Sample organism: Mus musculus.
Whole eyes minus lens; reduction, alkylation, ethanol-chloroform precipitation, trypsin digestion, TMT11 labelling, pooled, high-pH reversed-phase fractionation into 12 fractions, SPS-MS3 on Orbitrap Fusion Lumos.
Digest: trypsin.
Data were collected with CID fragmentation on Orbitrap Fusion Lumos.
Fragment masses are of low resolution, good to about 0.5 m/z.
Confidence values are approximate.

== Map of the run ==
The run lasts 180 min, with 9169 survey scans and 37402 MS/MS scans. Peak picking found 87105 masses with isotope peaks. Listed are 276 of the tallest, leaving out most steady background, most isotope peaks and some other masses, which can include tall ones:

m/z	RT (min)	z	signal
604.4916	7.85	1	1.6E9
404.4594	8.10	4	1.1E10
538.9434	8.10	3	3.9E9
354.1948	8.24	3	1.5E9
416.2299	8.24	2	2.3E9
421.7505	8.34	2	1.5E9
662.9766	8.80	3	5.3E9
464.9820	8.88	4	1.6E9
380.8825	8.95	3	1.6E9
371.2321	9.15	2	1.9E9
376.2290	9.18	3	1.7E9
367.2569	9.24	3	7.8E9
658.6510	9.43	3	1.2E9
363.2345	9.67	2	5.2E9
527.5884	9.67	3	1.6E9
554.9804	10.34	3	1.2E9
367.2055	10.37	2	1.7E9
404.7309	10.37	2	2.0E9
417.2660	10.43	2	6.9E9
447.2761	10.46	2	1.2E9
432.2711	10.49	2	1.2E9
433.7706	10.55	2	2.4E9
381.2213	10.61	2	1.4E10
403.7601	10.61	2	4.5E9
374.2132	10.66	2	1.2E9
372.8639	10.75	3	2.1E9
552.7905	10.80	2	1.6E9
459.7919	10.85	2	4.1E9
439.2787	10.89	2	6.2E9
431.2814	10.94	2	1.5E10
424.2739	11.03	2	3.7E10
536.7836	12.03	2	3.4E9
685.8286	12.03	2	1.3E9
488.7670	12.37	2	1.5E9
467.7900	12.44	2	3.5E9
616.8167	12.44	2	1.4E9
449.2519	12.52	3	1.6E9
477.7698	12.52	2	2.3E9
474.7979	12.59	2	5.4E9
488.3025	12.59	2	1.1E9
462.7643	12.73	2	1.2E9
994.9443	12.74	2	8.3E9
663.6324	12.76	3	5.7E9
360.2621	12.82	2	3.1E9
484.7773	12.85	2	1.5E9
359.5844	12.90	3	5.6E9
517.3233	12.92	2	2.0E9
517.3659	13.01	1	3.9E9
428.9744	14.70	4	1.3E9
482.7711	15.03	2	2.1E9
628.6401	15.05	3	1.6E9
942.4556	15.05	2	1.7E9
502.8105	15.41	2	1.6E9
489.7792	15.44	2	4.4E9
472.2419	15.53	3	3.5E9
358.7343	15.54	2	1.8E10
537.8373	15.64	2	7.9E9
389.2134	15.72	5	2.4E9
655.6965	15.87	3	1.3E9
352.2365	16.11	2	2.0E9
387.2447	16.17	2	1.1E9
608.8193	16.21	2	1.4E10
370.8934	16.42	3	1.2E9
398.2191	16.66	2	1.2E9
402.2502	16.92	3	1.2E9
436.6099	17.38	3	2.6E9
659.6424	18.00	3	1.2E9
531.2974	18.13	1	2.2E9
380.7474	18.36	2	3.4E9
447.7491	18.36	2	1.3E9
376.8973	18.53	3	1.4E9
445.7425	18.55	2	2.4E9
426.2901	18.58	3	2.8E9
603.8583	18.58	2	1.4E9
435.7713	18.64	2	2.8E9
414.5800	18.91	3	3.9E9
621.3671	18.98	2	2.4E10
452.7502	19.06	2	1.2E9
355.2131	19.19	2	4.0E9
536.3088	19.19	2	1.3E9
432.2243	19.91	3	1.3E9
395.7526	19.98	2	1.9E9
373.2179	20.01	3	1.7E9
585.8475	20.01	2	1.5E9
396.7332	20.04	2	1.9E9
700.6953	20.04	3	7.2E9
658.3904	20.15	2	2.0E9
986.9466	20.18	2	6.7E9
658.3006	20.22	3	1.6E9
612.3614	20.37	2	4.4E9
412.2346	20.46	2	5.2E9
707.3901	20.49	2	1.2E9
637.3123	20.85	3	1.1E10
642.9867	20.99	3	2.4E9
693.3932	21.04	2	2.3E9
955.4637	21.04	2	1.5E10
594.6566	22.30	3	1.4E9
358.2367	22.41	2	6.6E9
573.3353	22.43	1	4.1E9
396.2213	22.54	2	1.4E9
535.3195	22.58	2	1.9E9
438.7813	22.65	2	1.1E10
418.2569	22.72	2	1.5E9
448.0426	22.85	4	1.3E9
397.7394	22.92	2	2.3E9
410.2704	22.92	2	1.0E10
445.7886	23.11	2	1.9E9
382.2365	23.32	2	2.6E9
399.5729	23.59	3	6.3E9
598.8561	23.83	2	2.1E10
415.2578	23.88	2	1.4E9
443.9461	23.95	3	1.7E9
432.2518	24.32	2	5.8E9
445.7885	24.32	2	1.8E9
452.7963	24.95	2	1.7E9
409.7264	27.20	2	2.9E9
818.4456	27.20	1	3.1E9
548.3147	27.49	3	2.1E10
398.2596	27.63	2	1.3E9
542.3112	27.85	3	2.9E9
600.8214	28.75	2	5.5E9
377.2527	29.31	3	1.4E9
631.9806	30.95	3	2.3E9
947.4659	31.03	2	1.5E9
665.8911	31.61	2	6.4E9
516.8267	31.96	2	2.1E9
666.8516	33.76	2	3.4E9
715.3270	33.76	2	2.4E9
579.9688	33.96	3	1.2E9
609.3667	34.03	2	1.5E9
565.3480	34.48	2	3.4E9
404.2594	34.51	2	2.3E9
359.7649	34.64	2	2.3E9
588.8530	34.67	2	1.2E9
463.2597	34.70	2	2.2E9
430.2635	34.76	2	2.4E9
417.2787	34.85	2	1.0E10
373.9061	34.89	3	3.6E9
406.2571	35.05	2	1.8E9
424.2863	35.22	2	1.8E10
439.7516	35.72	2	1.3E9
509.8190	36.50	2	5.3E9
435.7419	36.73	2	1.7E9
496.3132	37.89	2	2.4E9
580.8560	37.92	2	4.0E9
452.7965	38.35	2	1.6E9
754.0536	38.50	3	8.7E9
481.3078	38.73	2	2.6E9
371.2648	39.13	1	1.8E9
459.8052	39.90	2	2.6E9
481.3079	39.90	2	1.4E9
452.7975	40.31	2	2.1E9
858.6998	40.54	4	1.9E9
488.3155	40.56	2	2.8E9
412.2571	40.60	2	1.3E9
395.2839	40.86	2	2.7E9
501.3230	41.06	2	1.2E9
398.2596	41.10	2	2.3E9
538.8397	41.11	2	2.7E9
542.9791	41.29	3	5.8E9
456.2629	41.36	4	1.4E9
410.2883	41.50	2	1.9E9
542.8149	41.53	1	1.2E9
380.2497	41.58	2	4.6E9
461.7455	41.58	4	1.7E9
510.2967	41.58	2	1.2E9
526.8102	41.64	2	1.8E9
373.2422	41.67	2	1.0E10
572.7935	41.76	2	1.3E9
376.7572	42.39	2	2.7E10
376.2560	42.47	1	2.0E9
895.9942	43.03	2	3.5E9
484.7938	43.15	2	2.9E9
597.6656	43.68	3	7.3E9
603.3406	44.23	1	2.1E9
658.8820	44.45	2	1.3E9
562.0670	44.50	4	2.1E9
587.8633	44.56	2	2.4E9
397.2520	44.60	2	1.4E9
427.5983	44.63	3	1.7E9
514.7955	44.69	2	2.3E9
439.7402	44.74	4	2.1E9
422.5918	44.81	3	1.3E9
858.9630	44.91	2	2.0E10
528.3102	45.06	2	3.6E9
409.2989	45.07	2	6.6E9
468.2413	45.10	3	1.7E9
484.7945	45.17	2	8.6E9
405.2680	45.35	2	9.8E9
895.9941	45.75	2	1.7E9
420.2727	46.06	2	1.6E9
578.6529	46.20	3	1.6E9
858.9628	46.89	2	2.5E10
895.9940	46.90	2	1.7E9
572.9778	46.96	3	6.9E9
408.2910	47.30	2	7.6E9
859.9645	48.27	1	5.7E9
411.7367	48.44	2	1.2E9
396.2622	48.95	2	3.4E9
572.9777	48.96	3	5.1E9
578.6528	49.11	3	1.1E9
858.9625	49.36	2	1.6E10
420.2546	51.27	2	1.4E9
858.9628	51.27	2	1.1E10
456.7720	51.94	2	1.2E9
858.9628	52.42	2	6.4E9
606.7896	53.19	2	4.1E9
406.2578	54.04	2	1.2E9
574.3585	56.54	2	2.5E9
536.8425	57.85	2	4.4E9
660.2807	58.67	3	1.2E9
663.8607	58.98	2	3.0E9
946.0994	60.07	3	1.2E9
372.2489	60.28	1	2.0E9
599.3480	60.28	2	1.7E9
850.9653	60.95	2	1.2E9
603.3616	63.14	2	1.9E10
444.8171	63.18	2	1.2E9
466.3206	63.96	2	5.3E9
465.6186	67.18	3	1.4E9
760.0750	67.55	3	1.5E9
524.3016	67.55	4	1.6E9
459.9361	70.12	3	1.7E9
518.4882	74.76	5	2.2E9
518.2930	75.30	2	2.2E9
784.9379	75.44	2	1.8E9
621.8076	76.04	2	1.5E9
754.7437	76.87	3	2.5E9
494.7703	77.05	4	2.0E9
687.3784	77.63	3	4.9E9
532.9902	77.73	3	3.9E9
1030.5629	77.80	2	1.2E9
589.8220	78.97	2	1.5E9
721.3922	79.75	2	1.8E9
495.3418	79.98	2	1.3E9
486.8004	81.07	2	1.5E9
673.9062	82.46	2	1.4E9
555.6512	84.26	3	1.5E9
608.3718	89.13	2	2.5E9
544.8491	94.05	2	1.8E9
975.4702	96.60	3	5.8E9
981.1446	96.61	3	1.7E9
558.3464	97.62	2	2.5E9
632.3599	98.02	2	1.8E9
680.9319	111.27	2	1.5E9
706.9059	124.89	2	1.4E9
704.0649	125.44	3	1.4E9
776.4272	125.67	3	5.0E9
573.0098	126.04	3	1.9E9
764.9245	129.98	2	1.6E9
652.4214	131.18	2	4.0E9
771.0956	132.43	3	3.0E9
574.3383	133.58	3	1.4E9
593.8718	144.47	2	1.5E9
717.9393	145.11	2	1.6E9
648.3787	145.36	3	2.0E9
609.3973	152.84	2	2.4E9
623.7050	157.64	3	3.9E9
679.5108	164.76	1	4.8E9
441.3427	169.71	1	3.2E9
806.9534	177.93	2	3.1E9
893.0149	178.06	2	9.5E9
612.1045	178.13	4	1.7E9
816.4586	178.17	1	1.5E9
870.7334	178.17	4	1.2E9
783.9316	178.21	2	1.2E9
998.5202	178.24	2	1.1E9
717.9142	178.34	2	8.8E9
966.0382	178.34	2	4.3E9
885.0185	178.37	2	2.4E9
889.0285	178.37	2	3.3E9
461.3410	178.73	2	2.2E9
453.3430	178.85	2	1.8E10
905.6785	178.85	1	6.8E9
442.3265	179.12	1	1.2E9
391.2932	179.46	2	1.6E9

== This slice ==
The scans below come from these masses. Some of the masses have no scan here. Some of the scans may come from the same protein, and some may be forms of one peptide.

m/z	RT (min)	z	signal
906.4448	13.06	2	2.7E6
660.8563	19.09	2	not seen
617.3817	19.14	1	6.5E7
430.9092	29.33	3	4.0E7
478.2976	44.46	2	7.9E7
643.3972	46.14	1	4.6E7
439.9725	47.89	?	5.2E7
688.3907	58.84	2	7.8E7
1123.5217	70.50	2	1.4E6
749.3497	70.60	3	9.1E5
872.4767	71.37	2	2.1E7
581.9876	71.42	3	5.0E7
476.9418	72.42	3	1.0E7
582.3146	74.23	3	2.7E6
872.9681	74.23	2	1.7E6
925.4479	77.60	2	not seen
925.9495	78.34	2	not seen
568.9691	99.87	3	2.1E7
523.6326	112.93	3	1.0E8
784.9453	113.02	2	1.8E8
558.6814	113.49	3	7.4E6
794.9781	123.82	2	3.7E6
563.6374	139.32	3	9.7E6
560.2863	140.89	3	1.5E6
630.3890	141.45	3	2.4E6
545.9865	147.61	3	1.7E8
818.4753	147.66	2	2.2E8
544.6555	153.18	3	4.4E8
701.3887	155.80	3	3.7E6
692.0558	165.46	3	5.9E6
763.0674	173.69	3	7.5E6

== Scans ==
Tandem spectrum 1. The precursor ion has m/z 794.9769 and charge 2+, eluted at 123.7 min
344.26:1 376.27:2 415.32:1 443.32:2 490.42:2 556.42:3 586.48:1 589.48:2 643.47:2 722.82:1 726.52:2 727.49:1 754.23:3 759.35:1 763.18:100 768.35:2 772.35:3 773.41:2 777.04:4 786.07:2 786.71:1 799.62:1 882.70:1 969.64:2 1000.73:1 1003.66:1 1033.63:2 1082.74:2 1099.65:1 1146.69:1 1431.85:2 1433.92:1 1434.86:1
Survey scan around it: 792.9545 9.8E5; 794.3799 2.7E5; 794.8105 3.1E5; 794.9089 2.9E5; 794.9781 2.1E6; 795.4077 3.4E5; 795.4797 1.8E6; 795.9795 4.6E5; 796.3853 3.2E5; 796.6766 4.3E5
Identified fragments: y1 376.27, y7 1033.63, b1 344.26, b2 443.32, b3 556.42, b4 643.47, b8 1099.65, b5-H2O 772.35, precursor-H2O(2+) 786.07
Likeliest peptide: (tmt)-NVLSM(ox)PIVNK(tmt), very high, 99%
Source protein: Rod cGMP-specific 3',5'-cyclic phosphodiesterase subunit beta (Pde6b, P23440) (or a close relative)

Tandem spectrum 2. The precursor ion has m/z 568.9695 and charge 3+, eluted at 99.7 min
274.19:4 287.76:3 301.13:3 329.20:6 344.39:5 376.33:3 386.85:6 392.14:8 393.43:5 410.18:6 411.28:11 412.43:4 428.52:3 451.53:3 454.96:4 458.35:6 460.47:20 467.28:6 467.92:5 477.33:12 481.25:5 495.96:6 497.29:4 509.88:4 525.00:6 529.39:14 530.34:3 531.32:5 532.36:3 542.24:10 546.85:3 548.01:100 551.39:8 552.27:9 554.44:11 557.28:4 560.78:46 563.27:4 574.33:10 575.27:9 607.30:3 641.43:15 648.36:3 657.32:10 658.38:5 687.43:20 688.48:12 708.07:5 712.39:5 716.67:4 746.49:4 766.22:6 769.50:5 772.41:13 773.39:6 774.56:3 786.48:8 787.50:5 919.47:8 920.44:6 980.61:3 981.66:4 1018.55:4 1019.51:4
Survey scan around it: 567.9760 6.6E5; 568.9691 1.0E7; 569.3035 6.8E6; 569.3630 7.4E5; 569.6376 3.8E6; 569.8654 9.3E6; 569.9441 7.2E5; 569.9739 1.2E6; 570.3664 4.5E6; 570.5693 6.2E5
Identified fragments: y2 274.19, y3 411.28, y4 574.33, y5 687.43, y6 786.48, y7(2+) 467.28, b2 458.35, b3 529.39, b4 657.32, b5 772.41, b6 919.47, b6(2+) 460.47, b7 1018.55, y3 iso1 412.43, b3 iso1 530.34, b4 iso1 658.38, y5 iso1 688.48, b5 iso1 773.39, y6 iso1 787.50
Likeliest peptide: (tmt)-DIAQDM(ox)VLYHVR, very high, 99%
Source protein: Rod cGMP-specific 3',5'-cyclic phosphodiesterase subunit beta (Pde6b, P23440)

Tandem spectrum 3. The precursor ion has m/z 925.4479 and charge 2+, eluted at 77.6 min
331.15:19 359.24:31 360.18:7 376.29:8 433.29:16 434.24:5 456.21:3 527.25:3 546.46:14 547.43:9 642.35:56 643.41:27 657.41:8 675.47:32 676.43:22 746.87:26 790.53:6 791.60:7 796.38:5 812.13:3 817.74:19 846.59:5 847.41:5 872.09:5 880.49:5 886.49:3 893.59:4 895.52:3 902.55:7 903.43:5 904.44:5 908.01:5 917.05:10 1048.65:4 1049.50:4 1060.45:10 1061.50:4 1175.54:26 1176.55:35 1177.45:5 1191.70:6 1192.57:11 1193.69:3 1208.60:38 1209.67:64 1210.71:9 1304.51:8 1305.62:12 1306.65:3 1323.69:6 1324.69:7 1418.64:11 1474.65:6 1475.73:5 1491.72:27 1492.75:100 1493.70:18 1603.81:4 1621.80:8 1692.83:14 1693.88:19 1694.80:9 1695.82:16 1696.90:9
Identified fragments: y1 376.29, y2 433.29, y3 546.46, y4 675.47, y5 790.53, y7 1048.65, y8 1208.60, y9 1323.69, y11 1491.72, b1 359.24, b2 456.21, b3 527.25, b4 642.35, b7 1060.45, b8 1175.54, b9 1304.51, y4-H2O 657.41, y6-NH3 902.55, y8-NH3 1191.70, y9-H2O 1305.62, a1 331.15, b1 iso1 360.18, y2 iso1 434.24, b4 iso1 643.41, b7 iso1 1061.50
Likeliest peptide: (tmt)-EPADC(cam)EEDELGK(tmt), very high, 99%
Source protein: Rod cGMP-specific 3',5'-cyclic phosphodiesterase subunit beta (Pde6b, P23440)

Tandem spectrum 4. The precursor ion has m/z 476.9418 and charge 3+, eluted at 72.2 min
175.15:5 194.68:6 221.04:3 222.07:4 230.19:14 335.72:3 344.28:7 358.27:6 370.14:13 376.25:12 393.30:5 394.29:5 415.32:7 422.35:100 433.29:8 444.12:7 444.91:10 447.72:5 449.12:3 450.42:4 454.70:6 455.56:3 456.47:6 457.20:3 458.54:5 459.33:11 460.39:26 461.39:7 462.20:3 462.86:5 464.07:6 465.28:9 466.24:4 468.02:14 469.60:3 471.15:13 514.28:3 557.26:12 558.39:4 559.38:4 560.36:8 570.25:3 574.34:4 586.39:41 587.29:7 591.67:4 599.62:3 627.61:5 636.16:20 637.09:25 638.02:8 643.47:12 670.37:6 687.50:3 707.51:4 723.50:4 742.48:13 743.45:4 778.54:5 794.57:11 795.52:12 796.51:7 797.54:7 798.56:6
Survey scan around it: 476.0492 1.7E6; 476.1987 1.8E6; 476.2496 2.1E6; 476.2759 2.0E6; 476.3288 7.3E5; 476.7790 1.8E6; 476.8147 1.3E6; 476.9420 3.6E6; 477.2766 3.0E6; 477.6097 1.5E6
Identified fragments: y1 175.15, y5 574.34, y6 687.50, y6(2+) 344.28, y6(3+) 230.19, y8(2+) 422.35, b1 358.27, b3 586.39, b4 643.47, b5 742.48, y3-H2O 370.14, b3 iso1 587.29, b5 iso1 743.45
Likeliest peptide: (tmt)-QLDGVLGERGR, very high, 99%
Source protein: Keratin, type II cytoskeletal 5 (Krt5, Q922U2) (or a close relative)

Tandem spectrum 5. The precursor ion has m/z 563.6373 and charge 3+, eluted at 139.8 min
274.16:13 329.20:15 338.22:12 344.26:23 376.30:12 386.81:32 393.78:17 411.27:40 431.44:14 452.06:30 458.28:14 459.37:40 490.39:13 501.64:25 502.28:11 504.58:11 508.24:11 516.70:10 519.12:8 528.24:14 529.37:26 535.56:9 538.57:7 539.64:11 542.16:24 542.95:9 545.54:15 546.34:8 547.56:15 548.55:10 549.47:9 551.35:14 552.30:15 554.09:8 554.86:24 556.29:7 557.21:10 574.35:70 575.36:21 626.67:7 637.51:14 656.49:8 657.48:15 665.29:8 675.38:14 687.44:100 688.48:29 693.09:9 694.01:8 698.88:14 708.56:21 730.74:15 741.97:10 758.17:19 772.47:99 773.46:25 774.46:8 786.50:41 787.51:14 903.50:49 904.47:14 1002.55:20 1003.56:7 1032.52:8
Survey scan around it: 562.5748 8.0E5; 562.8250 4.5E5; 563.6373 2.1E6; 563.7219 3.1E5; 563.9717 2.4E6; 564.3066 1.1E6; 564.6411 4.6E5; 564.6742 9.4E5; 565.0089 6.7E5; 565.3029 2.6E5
Relative to scan 2, the neutral mass is about 16.00 Da lighter. Recurring here: scan 2's b3, b4, b5, y2, y3, y4, y5 and y6. Moved by the same mass, divided by the ion's charge: that scan's b6 to 903.50, b7 to 1002.55, y7(2+) to 459.37.
Identified fragments: y2 274.16, y3 411.27, y4 574.35, y5 687.44, y6 786.50, y6(2+) 393.78, y7(2+) 459.37, y8 1032.52, b2 458.28, b3 529.37, b4 657.48, b5 772.47, b5(2+) 386.81, b6 903.50, b7 1002.55, b10(2+) 708.56, b11(2+) 758.17, y4-H2O 556.29, y4 iso1 575.36, y5 iso1 688.48, b5 iso1 773.46, y6 iso1 787.51, b6 iso1 904.47, b7 iso1 1003.56
Likeliest peptide: (tmt)-DIAQDMVLYHVR, very high, 99%
Source protein: Rod cGMP-specific 3',5'-cyclic phosphodiesterase subunit beta (Pde6b, P23440)

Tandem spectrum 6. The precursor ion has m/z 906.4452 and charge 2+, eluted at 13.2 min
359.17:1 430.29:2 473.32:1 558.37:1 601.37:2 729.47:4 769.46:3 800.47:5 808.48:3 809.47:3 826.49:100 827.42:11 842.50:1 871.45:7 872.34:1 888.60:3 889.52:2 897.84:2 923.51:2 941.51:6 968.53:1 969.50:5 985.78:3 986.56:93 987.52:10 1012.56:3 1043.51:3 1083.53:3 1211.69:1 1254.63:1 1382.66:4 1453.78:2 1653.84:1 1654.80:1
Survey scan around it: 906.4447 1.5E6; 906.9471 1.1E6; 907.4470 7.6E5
Identified fragments: y4 430.29, y5 558.37, y7 769.46, y8 826.49, y9 941.51, y10 1012.56, y11 1083.53, y14 1453.78, b2 473.32, b3 601.37, b4 729.47, b5 800.47, b6 871.45, b7 986.56, b8 1043.51, b10 1254.63, b11 1382.66, y8-H2O 808.48, y8-NH3 809.47, y9-H2O 923.51, b7-H2O 968.53, b7-NH3 969.50, y8 iso1 827.42, b6 iso1 872.34, b7 iso1 987.52
Likeliest peptide: (tmt)-ENQQAAN(deam)GPNQPSAR, very high, 99%
Source protein: Y-box-binding protein 3 (Ybx3, Q9JKB3)

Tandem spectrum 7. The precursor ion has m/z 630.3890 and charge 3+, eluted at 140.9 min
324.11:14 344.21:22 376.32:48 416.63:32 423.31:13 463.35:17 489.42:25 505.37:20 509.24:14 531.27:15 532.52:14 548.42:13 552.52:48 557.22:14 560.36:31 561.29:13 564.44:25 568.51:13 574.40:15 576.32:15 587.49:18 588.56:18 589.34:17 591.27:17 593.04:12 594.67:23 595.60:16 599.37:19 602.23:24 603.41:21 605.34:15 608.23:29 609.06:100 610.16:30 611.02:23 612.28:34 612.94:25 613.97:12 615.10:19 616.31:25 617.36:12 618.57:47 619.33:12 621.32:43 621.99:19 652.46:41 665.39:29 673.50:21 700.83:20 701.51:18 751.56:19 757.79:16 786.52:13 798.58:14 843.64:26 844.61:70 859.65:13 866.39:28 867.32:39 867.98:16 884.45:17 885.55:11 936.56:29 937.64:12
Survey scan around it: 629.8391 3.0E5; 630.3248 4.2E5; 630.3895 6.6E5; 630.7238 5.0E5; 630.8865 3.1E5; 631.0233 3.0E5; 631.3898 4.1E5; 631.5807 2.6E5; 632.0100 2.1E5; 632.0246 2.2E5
Identified fragments: y1 376.32, y2 489.42, y3 560.36, y4 673.50, y5 786.52, b3(2+) 423.31, b5(2+) 552.52, b6(2+) 609.06, b7(2+) 665.39, b9(2+) 757.79, b1 or y8(2+) 587.49, y3 iso1 561.29
Likeliest peptide: (tmt)-K(tmt)EEEELIALK(tmt), very high, 99%
Source protein: Troponin T, fast skeletal muscle (Tnnt3, Q9QZ47) (or a close relative)

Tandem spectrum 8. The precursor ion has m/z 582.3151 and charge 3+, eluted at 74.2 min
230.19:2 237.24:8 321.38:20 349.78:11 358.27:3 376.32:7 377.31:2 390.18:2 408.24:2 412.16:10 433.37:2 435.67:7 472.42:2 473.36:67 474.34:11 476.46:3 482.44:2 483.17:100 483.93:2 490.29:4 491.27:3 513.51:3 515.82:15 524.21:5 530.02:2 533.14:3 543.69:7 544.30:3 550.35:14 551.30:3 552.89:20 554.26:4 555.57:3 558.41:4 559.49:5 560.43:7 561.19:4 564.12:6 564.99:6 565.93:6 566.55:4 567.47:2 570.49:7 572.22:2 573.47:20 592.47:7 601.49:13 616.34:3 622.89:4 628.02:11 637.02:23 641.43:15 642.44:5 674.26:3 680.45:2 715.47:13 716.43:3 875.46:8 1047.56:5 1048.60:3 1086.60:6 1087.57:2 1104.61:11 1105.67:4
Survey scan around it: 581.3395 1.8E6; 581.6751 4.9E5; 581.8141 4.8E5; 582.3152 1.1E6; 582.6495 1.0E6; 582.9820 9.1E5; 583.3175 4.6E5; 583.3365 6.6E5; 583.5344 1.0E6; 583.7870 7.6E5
Identified fragments: y1 376.32, y2 473.36, y2(2+) 237.24, y4 641.43, y4(2+) 321.38, y5(2+) 349.78, y8(2+) 515.82, b4 616.34, b5 715.47, b6 875.46, b8 1047.56, b9 1104.61, b9(2+) 552.89, b10(2+) 601.49, b11(2+) 637.02, y5-H2O 680.45, b11-H2O(2+) 628.02, y1 iso1 377.31, y2 iso1 474.34, y4 iso1 642.44, b5 iso1 716.43, b8 iso1 1048.60, b9 iso1 1105.67
Likeliest peptide: (tmt)-VGTEVC(cam)N(deam)GGPAPK(tmt), high, 95%
Source protein: Rod cGMP-specific 3',5'-cyclic phosphodiesterase subunit beta (Pde6b, P23440)

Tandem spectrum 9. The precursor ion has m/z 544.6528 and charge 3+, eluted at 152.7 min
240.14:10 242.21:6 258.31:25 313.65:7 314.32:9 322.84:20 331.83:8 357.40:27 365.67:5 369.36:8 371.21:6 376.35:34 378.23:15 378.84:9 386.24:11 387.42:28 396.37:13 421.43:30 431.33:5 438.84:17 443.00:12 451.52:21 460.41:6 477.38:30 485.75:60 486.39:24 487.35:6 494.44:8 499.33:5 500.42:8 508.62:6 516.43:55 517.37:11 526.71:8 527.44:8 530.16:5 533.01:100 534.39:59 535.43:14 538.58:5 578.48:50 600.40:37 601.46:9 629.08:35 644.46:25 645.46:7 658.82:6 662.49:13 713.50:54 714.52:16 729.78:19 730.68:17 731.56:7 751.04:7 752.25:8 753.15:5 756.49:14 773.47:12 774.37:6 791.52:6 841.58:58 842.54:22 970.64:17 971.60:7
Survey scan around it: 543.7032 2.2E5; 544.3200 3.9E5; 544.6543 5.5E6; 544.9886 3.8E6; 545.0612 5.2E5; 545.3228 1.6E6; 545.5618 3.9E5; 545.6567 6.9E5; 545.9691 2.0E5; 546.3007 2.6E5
Identified fragments: y1 376.35, y2 477.38, y3 534.39, y4 662.49, y4(2+) 331.83, y5 791.52, y5(2+) 396.37, b2 487.35, b3 600.40, b4 713.50, b5 841.58, b5(2+) 421.43, b6 970.64, b6(2+) 485.75, b8(2+) 578.48, b9(2+) 629.08, y4-H2O 644.46, y5-H2O 773.47, y5-H2O(2+) 387.42, y3-H2O or y7(2+) 516.43, y3 iso1 535.43, b3 iso1 601.46, b4 iso1 714.52, y5-H2O iso1 774.37, b5 iso1 842.54, b6 iso1 971.60
Likeliest peptide: (tmt)-WALLQEQGTK(tmt), very high, 99%
Source protein: Keratin, type II cytoskeletal 5 (Krt5, Q922U2) (or a close relative)

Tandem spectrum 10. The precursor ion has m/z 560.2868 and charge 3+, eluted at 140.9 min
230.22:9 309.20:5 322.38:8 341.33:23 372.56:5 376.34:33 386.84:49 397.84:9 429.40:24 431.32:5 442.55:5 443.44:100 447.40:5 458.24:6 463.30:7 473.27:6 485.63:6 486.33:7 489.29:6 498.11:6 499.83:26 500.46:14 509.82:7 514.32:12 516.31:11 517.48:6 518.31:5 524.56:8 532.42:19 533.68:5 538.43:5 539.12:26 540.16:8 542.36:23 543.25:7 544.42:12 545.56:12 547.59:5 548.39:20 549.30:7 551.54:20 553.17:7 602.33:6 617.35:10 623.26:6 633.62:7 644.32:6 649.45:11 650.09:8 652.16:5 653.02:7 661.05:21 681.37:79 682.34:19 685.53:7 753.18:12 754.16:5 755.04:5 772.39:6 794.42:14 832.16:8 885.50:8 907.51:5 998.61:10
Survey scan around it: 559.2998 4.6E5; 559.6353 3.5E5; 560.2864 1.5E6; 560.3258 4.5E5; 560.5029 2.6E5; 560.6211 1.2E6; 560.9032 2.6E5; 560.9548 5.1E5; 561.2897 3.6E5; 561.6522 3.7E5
Identified fragments: y5 681.37, y5(2+) 341.33, y6 794.42, y6(2+) 397.84, y7 907.51, b2 514.32, b3(2+) 322.38, b4 772.39, b4(2+) 386.84, b5 885.50, b5(2+) 443.44, b6 998.61, b6(2+) 499.83, b7(2+) 548.39, b10(2+) 753.18, a2 486.33, y5 iso1 682.34
Likeliest peptide: (tmt)-FHEEILPM(ox)FDR, very high, 99%
Source protein: Rod cGMP-specific 3',5'-cyclic phosphodiesterase subunit beta (Pde6b, P23440)

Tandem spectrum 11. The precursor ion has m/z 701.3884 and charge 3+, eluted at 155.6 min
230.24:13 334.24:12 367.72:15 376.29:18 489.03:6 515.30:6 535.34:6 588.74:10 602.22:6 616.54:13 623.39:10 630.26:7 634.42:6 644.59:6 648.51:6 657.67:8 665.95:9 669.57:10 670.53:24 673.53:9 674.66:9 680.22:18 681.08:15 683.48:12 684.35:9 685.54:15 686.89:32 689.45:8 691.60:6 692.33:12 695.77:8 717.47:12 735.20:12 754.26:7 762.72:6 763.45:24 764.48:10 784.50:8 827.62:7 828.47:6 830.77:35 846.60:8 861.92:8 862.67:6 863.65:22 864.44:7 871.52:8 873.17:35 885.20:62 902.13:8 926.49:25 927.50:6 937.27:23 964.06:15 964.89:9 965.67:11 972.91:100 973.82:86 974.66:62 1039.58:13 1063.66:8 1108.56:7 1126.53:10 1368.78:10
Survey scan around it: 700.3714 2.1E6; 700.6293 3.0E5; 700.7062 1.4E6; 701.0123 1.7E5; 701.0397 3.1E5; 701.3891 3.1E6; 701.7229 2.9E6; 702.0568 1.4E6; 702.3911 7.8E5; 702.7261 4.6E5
Identified fragments: y1 376.29, y4(2+) 367.72, y5 863.65, y6(2+) 489.03, y7 1063.66, y8(2+) 588.74, y9(2+) 670.53, y10(2+) 735.20, y11(2+) 784.50, b2 535.34, b3 634.42, b4 763.45, b5 926.49, b6 1039.58, b7 1126.53, b9 1368.78, y2-NH3 515.30, y4-NH3 717.47, y5-NH3 846.60, b7-H2O 1108.56, precursor-H2O(3+) 695.77, b4 iso1 764.48, b5 iso1 927.50
Likeliest peptide: (tmt)-SW(diox)VEYLSLETTRK(tmt), high, 85%
Source protein: Rod cGMP-specific 3',5'-cyclic phosphodiesterase subunit beta (Pde6b, P23440)

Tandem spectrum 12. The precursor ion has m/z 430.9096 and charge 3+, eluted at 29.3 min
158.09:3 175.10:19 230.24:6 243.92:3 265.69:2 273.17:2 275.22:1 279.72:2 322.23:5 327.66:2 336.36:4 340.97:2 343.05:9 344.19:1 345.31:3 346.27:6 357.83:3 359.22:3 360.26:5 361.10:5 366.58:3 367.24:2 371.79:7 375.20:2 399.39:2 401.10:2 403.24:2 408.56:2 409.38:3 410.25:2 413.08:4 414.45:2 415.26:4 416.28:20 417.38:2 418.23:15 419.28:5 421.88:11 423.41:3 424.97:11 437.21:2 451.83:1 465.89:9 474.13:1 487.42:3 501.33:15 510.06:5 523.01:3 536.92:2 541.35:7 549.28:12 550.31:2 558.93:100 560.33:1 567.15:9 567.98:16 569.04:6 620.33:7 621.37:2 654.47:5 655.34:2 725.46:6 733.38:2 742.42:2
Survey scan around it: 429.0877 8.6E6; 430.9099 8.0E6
Identified fragments: y1 175.10, y4 418.23, y5 549.28, y6 620.33, y7 733.38, b2 487.42, b3(2+) 279.72, b5(2+) 371.79, b7(2+) 465.89, b8(2+) 501.33, b9(2+) 558.93, y1-NH3 158.09, b3-NH3 541.35, b4-NH3 654.47, precursor-H2O(3+) 424.97, y4 iso1 419.28, y5 iso1 550.31, y6 iso1 621.37, b4-NH3 iso1 655.34
Likeliest peptide: (tmt)-RTALAMGADR, very high, 99%
Source protein: Electron transfer flavoprotein subunit beta (Etfb, Q9DCW4)

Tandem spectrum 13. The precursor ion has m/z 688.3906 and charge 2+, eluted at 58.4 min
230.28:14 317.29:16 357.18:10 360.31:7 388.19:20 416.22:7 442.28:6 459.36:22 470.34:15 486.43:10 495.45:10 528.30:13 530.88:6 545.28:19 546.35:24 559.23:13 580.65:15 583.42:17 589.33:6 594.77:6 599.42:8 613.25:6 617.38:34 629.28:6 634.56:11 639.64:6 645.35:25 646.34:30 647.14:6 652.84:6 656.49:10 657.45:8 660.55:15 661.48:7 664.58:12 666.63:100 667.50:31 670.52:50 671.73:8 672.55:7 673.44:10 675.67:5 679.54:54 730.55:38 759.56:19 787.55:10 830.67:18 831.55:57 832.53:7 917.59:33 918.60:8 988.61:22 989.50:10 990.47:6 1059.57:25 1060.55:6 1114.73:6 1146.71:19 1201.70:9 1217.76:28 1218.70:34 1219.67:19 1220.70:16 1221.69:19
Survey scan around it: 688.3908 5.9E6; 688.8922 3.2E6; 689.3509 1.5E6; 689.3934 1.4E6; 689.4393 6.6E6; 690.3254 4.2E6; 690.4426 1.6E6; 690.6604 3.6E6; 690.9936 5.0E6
Identified fragments: y5 545.28, y6 646.34, y7 759.56, y8 830.67, y9 917.59, y10 988.61, y11 1059.57, b1 317.29, b2 388.19, b3 459.36, b4 546.35, b5 617.38, b6 730.55, b7 831.55, b10 1114.73, b11 1201.70, y6-NH3 629.28, b3-NH3 442.28, b5-H2O 599.42, a2 360.31, a5 589.33, b4-H2O or y5-NH3 528.30, precursor-H2O(2+) 679.54, y6 iso1 647.14, b7 iso1 832.53, y9 iso1 918.60, y10 iso1 989.50, y11 iso1 1060.55
Likeliest peptide: (tmt)-SAASAITPSVSR, very high, 99%
Source protein: Keratin, type II cytoskeletal 5 (Krt5, Q922U2) (or a close relative)

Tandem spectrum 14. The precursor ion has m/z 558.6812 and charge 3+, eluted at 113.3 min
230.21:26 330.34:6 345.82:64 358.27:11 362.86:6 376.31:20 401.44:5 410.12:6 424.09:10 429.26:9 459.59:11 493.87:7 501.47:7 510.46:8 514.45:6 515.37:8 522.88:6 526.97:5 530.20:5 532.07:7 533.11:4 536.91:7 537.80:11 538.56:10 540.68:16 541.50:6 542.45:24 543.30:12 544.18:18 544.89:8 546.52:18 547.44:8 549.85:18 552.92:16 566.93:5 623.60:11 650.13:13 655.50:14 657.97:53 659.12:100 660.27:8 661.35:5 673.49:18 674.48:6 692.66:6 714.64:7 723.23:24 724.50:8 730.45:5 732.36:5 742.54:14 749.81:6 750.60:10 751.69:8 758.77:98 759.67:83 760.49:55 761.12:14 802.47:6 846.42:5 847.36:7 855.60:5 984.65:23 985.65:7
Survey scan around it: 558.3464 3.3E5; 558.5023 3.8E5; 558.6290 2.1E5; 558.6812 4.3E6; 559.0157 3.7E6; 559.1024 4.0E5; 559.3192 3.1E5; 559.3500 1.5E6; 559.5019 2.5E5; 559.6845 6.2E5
Identified fragments: y1 376.31, y4(2+) 345.82, y7(2+) 510.46, y8(2+) 566.93, y9(2+) 623.60, y10(2+) 659.12, b1 358.27, b2 429.26, b3 542.45, b4 655.50, b5 742.54, b6 855.60, b7 984.65, y2-NH3 515.37, y4-NH3 673.49, y5-NH3 802.47, b5-H2O 724.50, b5-H2O(2+) 362.86, a1 330.34, b10(2+) or y10-H2O(2+) 650.13, precursor-H2O(3+) 552.92, y4-NH3 iso1 674.48, b7 iso1 985.65
Likeliest peptide: (tmt)-QALLSLEGTRK(tmt), very high, 99%
Source protein: Chondroitin sulfate proteoglycan 4 (Cspg4, Q8VHY0)

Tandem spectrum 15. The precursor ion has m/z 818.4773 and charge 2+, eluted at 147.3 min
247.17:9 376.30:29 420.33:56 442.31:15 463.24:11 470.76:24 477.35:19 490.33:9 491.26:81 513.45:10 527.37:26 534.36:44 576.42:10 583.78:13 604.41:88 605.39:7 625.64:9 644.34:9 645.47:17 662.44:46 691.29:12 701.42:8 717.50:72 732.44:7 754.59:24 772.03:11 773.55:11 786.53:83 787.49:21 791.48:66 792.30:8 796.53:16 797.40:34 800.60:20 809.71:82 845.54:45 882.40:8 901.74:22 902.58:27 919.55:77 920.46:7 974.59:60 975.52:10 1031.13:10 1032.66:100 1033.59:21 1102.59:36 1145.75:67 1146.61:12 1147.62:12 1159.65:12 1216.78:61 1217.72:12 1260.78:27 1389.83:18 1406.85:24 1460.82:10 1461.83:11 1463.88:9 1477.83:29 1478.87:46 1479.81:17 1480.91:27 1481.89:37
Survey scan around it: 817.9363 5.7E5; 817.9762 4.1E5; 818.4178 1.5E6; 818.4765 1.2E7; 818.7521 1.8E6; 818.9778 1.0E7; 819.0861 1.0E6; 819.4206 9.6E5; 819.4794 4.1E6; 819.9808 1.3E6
Against scan 9, the neutral mass is about 4.00 Da heavier. The peaks in common include scan 9's y1, y2, y3, y4 and y5. Shifted by that mass: that scan's b2 to 491.26, b3 to 604.41, b4 to 717.50, b5 to 845.54, b6 to 974.59.
Identified fragments: y1 376.30, y2 477.35, y3 534.36, y4 662.44, y5 791.48, y6 919.55, y7 1032.66, y8 1145.75, y9 1216.78, b1 420.33, b2 491.26, b3 604.41, b4 717.50, b5 845.54, b6 974.59, b7 1102.59, b8 1159.65, b9 1260.78, y4-H2O 644.34, y4-NH3 645.47, y5-H2O 773.55, y6-NH3 902.58, a2 463.24, a3 576.42, precursor-H2O(2+) 809.71, b3 iso1 605.39, y5 iso1 792.30, y6 iso1 920.46, b6 iso1 975.52, y7 iso1 1033.59, y8 iso1 1146.61, y9 iso1 1217.72
Likeliest peptide: (tmt)-W(kyn)ALLQEQGTK(tmt), high, 90%
Source protein: Keratin, type II cytoskeletal 5 (Krt5, Q922U2) (or a close relative)

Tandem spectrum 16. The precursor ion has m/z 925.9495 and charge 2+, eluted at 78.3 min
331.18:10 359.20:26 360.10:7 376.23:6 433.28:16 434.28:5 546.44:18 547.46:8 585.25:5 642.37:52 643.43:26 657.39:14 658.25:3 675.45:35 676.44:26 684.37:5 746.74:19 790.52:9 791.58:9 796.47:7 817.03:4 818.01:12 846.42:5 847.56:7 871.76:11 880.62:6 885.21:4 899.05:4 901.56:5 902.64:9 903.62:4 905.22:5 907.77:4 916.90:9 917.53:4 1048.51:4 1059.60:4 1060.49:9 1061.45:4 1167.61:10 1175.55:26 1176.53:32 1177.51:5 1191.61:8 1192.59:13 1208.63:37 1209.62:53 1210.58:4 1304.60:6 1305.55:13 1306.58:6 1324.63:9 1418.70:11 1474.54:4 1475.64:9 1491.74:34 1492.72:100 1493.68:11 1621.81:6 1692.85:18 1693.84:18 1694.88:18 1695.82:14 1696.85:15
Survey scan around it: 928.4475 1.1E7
Identified fragments: y1 376.23, y2 433.28, y3 546.44, y4 675.45, y5 790.52, y7 1048.51, y8 1208.63, y11 1491.74, b1 359.20, b4 642.37, b7 1060.49, b8 1175.55, b9 1304.60, b11 1474.54, y4-H2O 657.39, y6-H2O 901.56, y8-NH3 1191.61, y9-H2O 1305.55, a1 331.18, b1 iso1 360.10, y2 iso1 434.28, y3 iso1 547.46, b4 iso1 643.43, y4-H2O iso1 658.25, b7 iso1 1061.45
Likeliest peptide: (tmt)-EPADC(cam)EEDELGK(tmt) selected as M+1, very high, 99%
Source protein: Rod cGMP-specific 3',5'-cyclic phosphodiesterase subunit beta (Pde6b, P23440)

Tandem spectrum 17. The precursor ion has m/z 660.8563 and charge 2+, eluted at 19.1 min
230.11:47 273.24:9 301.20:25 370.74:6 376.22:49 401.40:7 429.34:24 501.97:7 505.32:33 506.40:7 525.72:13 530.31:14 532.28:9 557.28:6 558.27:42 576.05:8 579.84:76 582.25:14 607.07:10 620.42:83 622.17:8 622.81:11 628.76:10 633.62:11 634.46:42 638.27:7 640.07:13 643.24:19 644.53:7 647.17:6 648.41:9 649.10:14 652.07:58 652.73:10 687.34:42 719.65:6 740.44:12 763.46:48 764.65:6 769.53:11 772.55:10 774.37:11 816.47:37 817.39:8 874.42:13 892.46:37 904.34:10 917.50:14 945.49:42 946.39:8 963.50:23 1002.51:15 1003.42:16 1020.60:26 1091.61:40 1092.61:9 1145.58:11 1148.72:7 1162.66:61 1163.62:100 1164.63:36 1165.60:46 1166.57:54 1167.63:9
Identified fragments: y1 376.22, y2 505.32, y3 634.46, y4 763.46, y5 892.46, y6 1020.60, b1 301.20, b2 429.34, b3 558.27, b4 687.34, b5 816.47, b6 945.49, y5-H2O 874.42, y6-H2O 1002.51, y6-H2O(2+) 501.97, a1 273.24, a2 401.40, a3 530.31, a6 917.50, precursor-H2O(2+) 652.07, y2 iso1 506.40, y4 iso1 764.65, b5 iso1 817.39, b6 iso1 946.39
Likeliest peptide: (tmt)-AQEEEEK(tmt), very high, 99%
Source protein: a variant or close relative of Troponin T, fast skeletal muscle (Tnnt3, Q9QZ47)

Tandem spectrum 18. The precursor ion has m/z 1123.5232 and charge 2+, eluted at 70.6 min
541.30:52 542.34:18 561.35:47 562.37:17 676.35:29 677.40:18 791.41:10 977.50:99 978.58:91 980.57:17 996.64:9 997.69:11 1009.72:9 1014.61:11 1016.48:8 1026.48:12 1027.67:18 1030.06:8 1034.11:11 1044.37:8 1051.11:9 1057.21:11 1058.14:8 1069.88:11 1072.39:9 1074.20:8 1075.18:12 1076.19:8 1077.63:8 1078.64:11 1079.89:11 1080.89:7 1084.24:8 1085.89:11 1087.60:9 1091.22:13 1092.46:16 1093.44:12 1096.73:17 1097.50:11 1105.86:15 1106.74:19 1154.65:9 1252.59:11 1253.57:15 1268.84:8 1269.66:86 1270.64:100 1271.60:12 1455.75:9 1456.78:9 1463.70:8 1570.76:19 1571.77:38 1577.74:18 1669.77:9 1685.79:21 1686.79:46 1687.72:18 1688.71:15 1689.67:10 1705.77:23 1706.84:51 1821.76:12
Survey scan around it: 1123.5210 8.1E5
Identified fragments: y5 561.35, y6 676.35, y7 791.41, y9 977.50, y10 1092.46, y15 1705.77, b3 541.30, b7 1026.48, b8 1154.65, b9 1269.66, b11 1455.75, b12 1570.76, b13 1685.79, b9-NH3 1252.59, b3 iso1 542.34, y5 iso1 562.37, y10 iso1 1093.44, b11 iso1 1456.78
Likeliest peptide: (tmt)-PVDENNQQDGEDDSLVSR, high, 90%
Source protein: Nuclear pore complex protein Nup98-Nup96 (Nup98, Q6PFD9)

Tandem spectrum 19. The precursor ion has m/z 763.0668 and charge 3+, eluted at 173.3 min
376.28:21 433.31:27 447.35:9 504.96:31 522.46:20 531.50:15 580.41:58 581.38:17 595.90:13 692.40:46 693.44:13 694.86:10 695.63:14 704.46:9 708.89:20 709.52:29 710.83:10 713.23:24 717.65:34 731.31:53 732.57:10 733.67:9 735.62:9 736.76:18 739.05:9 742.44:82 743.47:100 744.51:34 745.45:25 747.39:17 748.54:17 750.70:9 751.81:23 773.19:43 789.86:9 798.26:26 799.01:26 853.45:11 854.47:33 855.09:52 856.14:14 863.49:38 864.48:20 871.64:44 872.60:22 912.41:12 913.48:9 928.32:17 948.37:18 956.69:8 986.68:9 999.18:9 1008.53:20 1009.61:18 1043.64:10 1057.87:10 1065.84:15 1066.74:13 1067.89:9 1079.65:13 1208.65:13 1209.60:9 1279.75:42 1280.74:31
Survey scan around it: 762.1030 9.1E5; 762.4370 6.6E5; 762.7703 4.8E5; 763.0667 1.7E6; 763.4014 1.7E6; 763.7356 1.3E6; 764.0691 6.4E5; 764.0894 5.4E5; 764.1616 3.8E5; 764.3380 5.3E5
Identified fragments: y1 376.28, y2 433.31, y3 580.41, y4 743.47, y5 871.64, y6 1008.53, y6(2+) 504.96, y7 1079.65, y10(2+) 713.23, y14(2+) 912.41, b4 692.40, b6 863.49, b8(2+) 531.50, b9 1208.65, b10 1279.75, b11(2+) 708.89, b12(2+) 773.19, b13(2+) 854.47, b14(2+) 928.32, b15(2+) 956.69, b8-H2O(2+) 522.46, b9-H2O(2+) 595.90, y3 iso1 581.38, b4 iso1 693.44, y4 iso1 744.51, b6 iso1 864.48, y5 iso1 872.60, b9 iso1 1209.60, b10 iso1 1280.74
Likeliest peptide: (tmt)-SFLDGNPTFAHQYFGK(tmt), very high, 99%
Source protein: Rod cGMP-specific 3',5'-cyclic phosphodiesterase subunit beta (Pde6b, P23440)

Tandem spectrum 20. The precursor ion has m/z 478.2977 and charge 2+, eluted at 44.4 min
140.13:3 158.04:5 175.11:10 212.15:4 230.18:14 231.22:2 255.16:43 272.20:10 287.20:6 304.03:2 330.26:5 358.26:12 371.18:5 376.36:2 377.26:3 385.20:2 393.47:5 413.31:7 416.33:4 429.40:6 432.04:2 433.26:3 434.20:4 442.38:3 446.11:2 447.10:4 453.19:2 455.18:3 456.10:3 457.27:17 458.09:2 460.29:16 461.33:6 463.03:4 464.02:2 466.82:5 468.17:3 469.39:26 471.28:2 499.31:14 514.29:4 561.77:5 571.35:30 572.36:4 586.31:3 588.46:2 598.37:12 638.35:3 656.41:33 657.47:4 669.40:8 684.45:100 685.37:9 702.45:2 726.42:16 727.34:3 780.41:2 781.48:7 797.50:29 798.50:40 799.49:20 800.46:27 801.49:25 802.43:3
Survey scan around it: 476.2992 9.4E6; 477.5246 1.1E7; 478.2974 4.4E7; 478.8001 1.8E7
Identified fragments: y1 175.11, y2 272.20, y3 385.20, y4 442.38, y5 499.31, y6 598.37, y7 669.40, b1 287.20, b2 358.26, b3 457.27, b4 514.29, b5 571.35, b6 684.45, b7 781.48, y2-NH3 255.16, a2 330.26, a3 429.40, a6 656.41, precursor-H2O(2+) 469.39, b3 iso1 458.09, b5 iso1 572.36, b6 iso1 685.37
Likeliest peptide: (tmt)-GAVGGLPR, very high, 99%
Source protein: Solute carrier family 25 member 35 (Slc25a35, Q5SWT3)

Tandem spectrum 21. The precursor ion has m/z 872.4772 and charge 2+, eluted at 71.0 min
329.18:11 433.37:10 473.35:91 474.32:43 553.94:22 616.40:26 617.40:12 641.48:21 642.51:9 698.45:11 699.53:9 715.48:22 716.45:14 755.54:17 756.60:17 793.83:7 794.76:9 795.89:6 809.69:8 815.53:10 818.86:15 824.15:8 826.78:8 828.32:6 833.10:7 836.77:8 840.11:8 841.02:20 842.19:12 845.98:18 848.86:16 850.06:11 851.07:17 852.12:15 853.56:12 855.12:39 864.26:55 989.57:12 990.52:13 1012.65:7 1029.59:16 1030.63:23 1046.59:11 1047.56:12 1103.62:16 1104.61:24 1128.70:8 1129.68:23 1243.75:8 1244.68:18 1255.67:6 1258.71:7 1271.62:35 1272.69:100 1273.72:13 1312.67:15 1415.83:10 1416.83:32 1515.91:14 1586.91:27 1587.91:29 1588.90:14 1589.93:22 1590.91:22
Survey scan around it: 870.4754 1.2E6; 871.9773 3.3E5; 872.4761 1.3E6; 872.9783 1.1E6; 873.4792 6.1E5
Against scan 8, the neutral mass is about 0.98 Da lighter. Recurring here: that scan's b4, b5, y2 and y4.
Identified fragments: y2 473.35, y4 641.48, y5 698.45, y6 755.54, y8 1029.59, y9 1128.70, y12 1415.83, b1 329.18, b4 616.40, b5 715.48, b7 989.57, b8 1046.59, b9 1103.62, b11 1271.62, y8-NH3 1012.65, a11 1243.75, b4 iso1 617.40, y4 iso1 642.51
Likeliest peptide: (tmt)-VGTEVC(cam)NGGPAPK(tmt), very high, 99%
Source protein: Rod cGMP-specific 3',5'-cyclic phosphodiesterase subunit beta (Pde6b, P23440)

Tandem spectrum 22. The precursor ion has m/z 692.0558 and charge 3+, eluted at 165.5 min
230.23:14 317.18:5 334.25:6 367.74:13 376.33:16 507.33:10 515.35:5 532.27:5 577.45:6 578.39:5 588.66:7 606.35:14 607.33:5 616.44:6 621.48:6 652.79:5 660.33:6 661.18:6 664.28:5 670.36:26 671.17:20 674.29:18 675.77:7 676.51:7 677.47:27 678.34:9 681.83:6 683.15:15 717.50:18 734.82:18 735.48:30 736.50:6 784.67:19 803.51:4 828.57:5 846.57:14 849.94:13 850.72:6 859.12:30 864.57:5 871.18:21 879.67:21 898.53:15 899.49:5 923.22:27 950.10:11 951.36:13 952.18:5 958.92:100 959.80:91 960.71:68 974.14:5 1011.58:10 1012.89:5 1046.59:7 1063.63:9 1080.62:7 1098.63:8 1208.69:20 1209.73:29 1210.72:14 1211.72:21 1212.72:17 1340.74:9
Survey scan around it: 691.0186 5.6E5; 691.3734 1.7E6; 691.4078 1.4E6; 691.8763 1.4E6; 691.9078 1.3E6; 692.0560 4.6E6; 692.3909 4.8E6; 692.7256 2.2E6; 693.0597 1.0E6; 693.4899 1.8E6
Against scan 11, this peptide measures about 28.00 Da lighter. Recurring here: that scan's y1, y4(2+), y7, y9(2+), y10(2+) and y11(2+). Moved by the same mass: scan 11's b2 to 507.33, b4 to 735.48, b5 to 898.53, b6 to 1011.58, b7 to 1098.63.
Identified fragments: y1 376.33, y4(2+) 367.74, y7 1063.63, y9(2+) 670.36, y10(2+) 734.82, y11(2+) 784.67, y12(2+) 879.67, b2 507.33, b4 735.48, b5 898.53, b6 1011.58, b7 1098.63, b8 1211.72, b9 1340.74, b12(2+) 849.94, y2-NH3 515.35, y3-NH3 616.44, y5-NH3 846.57, b7-H2O 1080.62, b3 or b8(2+) 606.35, y4-NH3 or b4-H2O 717.50, b4 iso1 736.50, b5 iso1 899.49, b8 iso1 1212.72
Likeliest peptide: (tmt)-SW(kyn)VEYLSLETTRK(tmt), high, 90%
Source protein: Rod cGMP-specific 3',5'-cyclic phosphodiesterase subunit beta (Pde6b, P23440)

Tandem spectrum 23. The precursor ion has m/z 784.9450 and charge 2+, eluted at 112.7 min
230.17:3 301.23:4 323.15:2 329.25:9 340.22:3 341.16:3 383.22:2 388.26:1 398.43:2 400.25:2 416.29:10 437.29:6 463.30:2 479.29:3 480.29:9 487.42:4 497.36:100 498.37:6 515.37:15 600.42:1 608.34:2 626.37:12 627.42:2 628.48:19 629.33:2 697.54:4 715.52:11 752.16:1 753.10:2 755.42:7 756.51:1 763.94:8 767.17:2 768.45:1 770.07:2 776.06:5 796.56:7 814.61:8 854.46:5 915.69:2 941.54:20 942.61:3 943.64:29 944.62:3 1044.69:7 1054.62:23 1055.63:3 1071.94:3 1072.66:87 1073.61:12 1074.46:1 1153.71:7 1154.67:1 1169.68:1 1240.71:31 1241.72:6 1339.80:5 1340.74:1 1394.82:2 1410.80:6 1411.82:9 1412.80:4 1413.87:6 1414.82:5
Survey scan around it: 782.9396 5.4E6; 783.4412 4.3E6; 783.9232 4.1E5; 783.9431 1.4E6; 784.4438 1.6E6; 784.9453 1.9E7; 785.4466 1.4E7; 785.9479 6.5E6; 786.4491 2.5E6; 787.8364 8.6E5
Identified fragments: y3 400.25, y4 497.36, y5 626.37, y6 755.42, y7 854.46, y8 941.54, y9 1054.62, y10 1153.71, y11 1240.71, b1 329.25, b2 416.29, b3 515.37, b4 628.48, b5 715.52, b6 814.61, b7 943.64, b8 1072.66, b9 1169.68, b11 1394.82, y4-H2O 479.29, y4-NH3 480.29, b5-H2O 697.54, b6-H2O 796.56, a1 301.23, a3 487.42, a8 1044.69, precursor-H2O(2+) 776.06, y5 iso1 627.42, b4 iso1 629.33, y6 iso1 756.51, y8 iso1 942.61, b7 iso1 944.62, y9 iso1 1055.63, b8 iso1 1073.61, y10 iso1 1154.67, y11 iso1 1241.72
Likeliest peptide: (tmt)-VSVISVEEPPQR, very high, 99%
Source protein: Electron transfer flavoprotein subunit beta (Etfb, Q9DCW4)

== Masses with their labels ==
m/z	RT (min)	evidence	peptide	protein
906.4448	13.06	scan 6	(tmt)-ENQQAAN(deam)GPNQPSAR	Ybx3
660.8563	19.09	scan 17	(tmt)-AQEEEEK(tmt)	a variant or close relative of Tnnt3
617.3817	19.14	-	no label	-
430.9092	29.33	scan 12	(tmt)-RTALAMGADR	Etfb
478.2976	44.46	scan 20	(tmt)-GAVGGLPR	Slc25a35
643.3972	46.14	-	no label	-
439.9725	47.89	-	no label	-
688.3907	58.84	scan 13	(tmt)-SAASAITPSVSR	Krt5 (or a close relative)
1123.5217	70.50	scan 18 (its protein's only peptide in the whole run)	(tmt)-PVDENNQQDGEDDSLVSR	Nup98 (rests on one peptide)
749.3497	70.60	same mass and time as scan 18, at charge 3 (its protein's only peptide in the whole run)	(tmt)-PVDENNQQDGEDDSLVSR	Nup98 (rests on one peptide)
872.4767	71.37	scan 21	(tmt)-VGTEVC(cam)NGGPAPK(tmt)	Pde6b
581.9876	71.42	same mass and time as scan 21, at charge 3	(tmt)-VGTEVC(cam)NGGPAPK(tmt)	Pde6b
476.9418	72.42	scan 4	(tmt)-QLDGVLGERGR	Krt5 (or a close relative)
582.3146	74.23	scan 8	(tmt)-VGTEVC(cam)N(deam)GGPAPK(tmt)	Pde6b
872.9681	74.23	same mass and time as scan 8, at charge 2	(tmt)-VGTEVC(cam)N(deam)GGPAPK(tmt)	Pde6b
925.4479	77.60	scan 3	(tmt)-EPADC(cam)EEDELGK(tmt)	Pde6b
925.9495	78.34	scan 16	(tmt)-EPADC(cam)EEDELGK(tmt) selected as M+1	Pde6b
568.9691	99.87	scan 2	(tmt)-DIAQDM(ox)VLYHVR	Pde6b
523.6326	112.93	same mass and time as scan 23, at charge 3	(tmt)-VSVISVEEPPQR	Etfb
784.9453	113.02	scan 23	(tmt)-VSVISVEEPPQR	Etfb
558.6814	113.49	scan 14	(tmt)-QALLSLEGTRK(tmt)	Cspg4
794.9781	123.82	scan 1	(tmt)-NVLSM(ox)PIVNK(tmt)	Pde6b (or a close relative)
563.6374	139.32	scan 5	(tmt)-DIAQDMVLYHVR	Pde6b
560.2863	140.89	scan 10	(tmt)-FHEEILPM(ox)FDR	Pde6b
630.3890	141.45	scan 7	(tmt)-K(tmt)EEEELIALK(tmt)	Tnnt3 (or a close relative)
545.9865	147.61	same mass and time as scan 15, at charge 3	(tmt)-W(kyn)ALLQEQGTK(tmt)	Krt5 (or a close relative)
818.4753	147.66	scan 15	(tmt)-W(kyn)ALLQEQGTK(tmt)	Krt5 (or a close relative)
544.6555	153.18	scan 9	(tmt)-WALLQEQGTK(tmt)	Krt5 (or a close relative)
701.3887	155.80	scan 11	(tmt)-SW(diox)VEYLSLETTRK(tmt)	Pde6b
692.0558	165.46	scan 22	(tmt)-SW(kyn)VEYLSLETTRK(tmt)	Pde6b
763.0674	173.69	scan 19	(tmt)-SFLDGNPTFAHQYFGK(tmt)	Pde6b

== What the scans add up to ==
- Scans 1, 2, 3, 5, 8, 10, 11, 16, 19, 21 and 22: 7 peptides of Rod cGMP-specific 3',5'-cyclic phosphodiesterase subunit beta (Pde6b, P23440). These scans cover residues 10-25, 382-391, 446-457, 476-487, 694-706, 789-799 and 837-849 of its 856 residues. 1 of the peptides could also come from a close relative.
- Scans 4, 9, 13 and 15: 3 peptides of Keratin, type II cytoskeletal 5 (Krt5, Q922U2). These scans cover residues 18-29, 194-203 and 223-233 of its 580 residues. 1 of the peptides could also come from a close relative.
- Scans 7 and 17: 2 peptides of Troponin T, fast skeletal muscle (Tnnt3, Q9QZ47) or of its close relatives.
- Scans 12 and 23: 2 peptides of Electron transfer flavoprotein subunit beta (Etfb, Q9DCW4). These scans cover residues 76-85 and 222-233 of its 255 residues.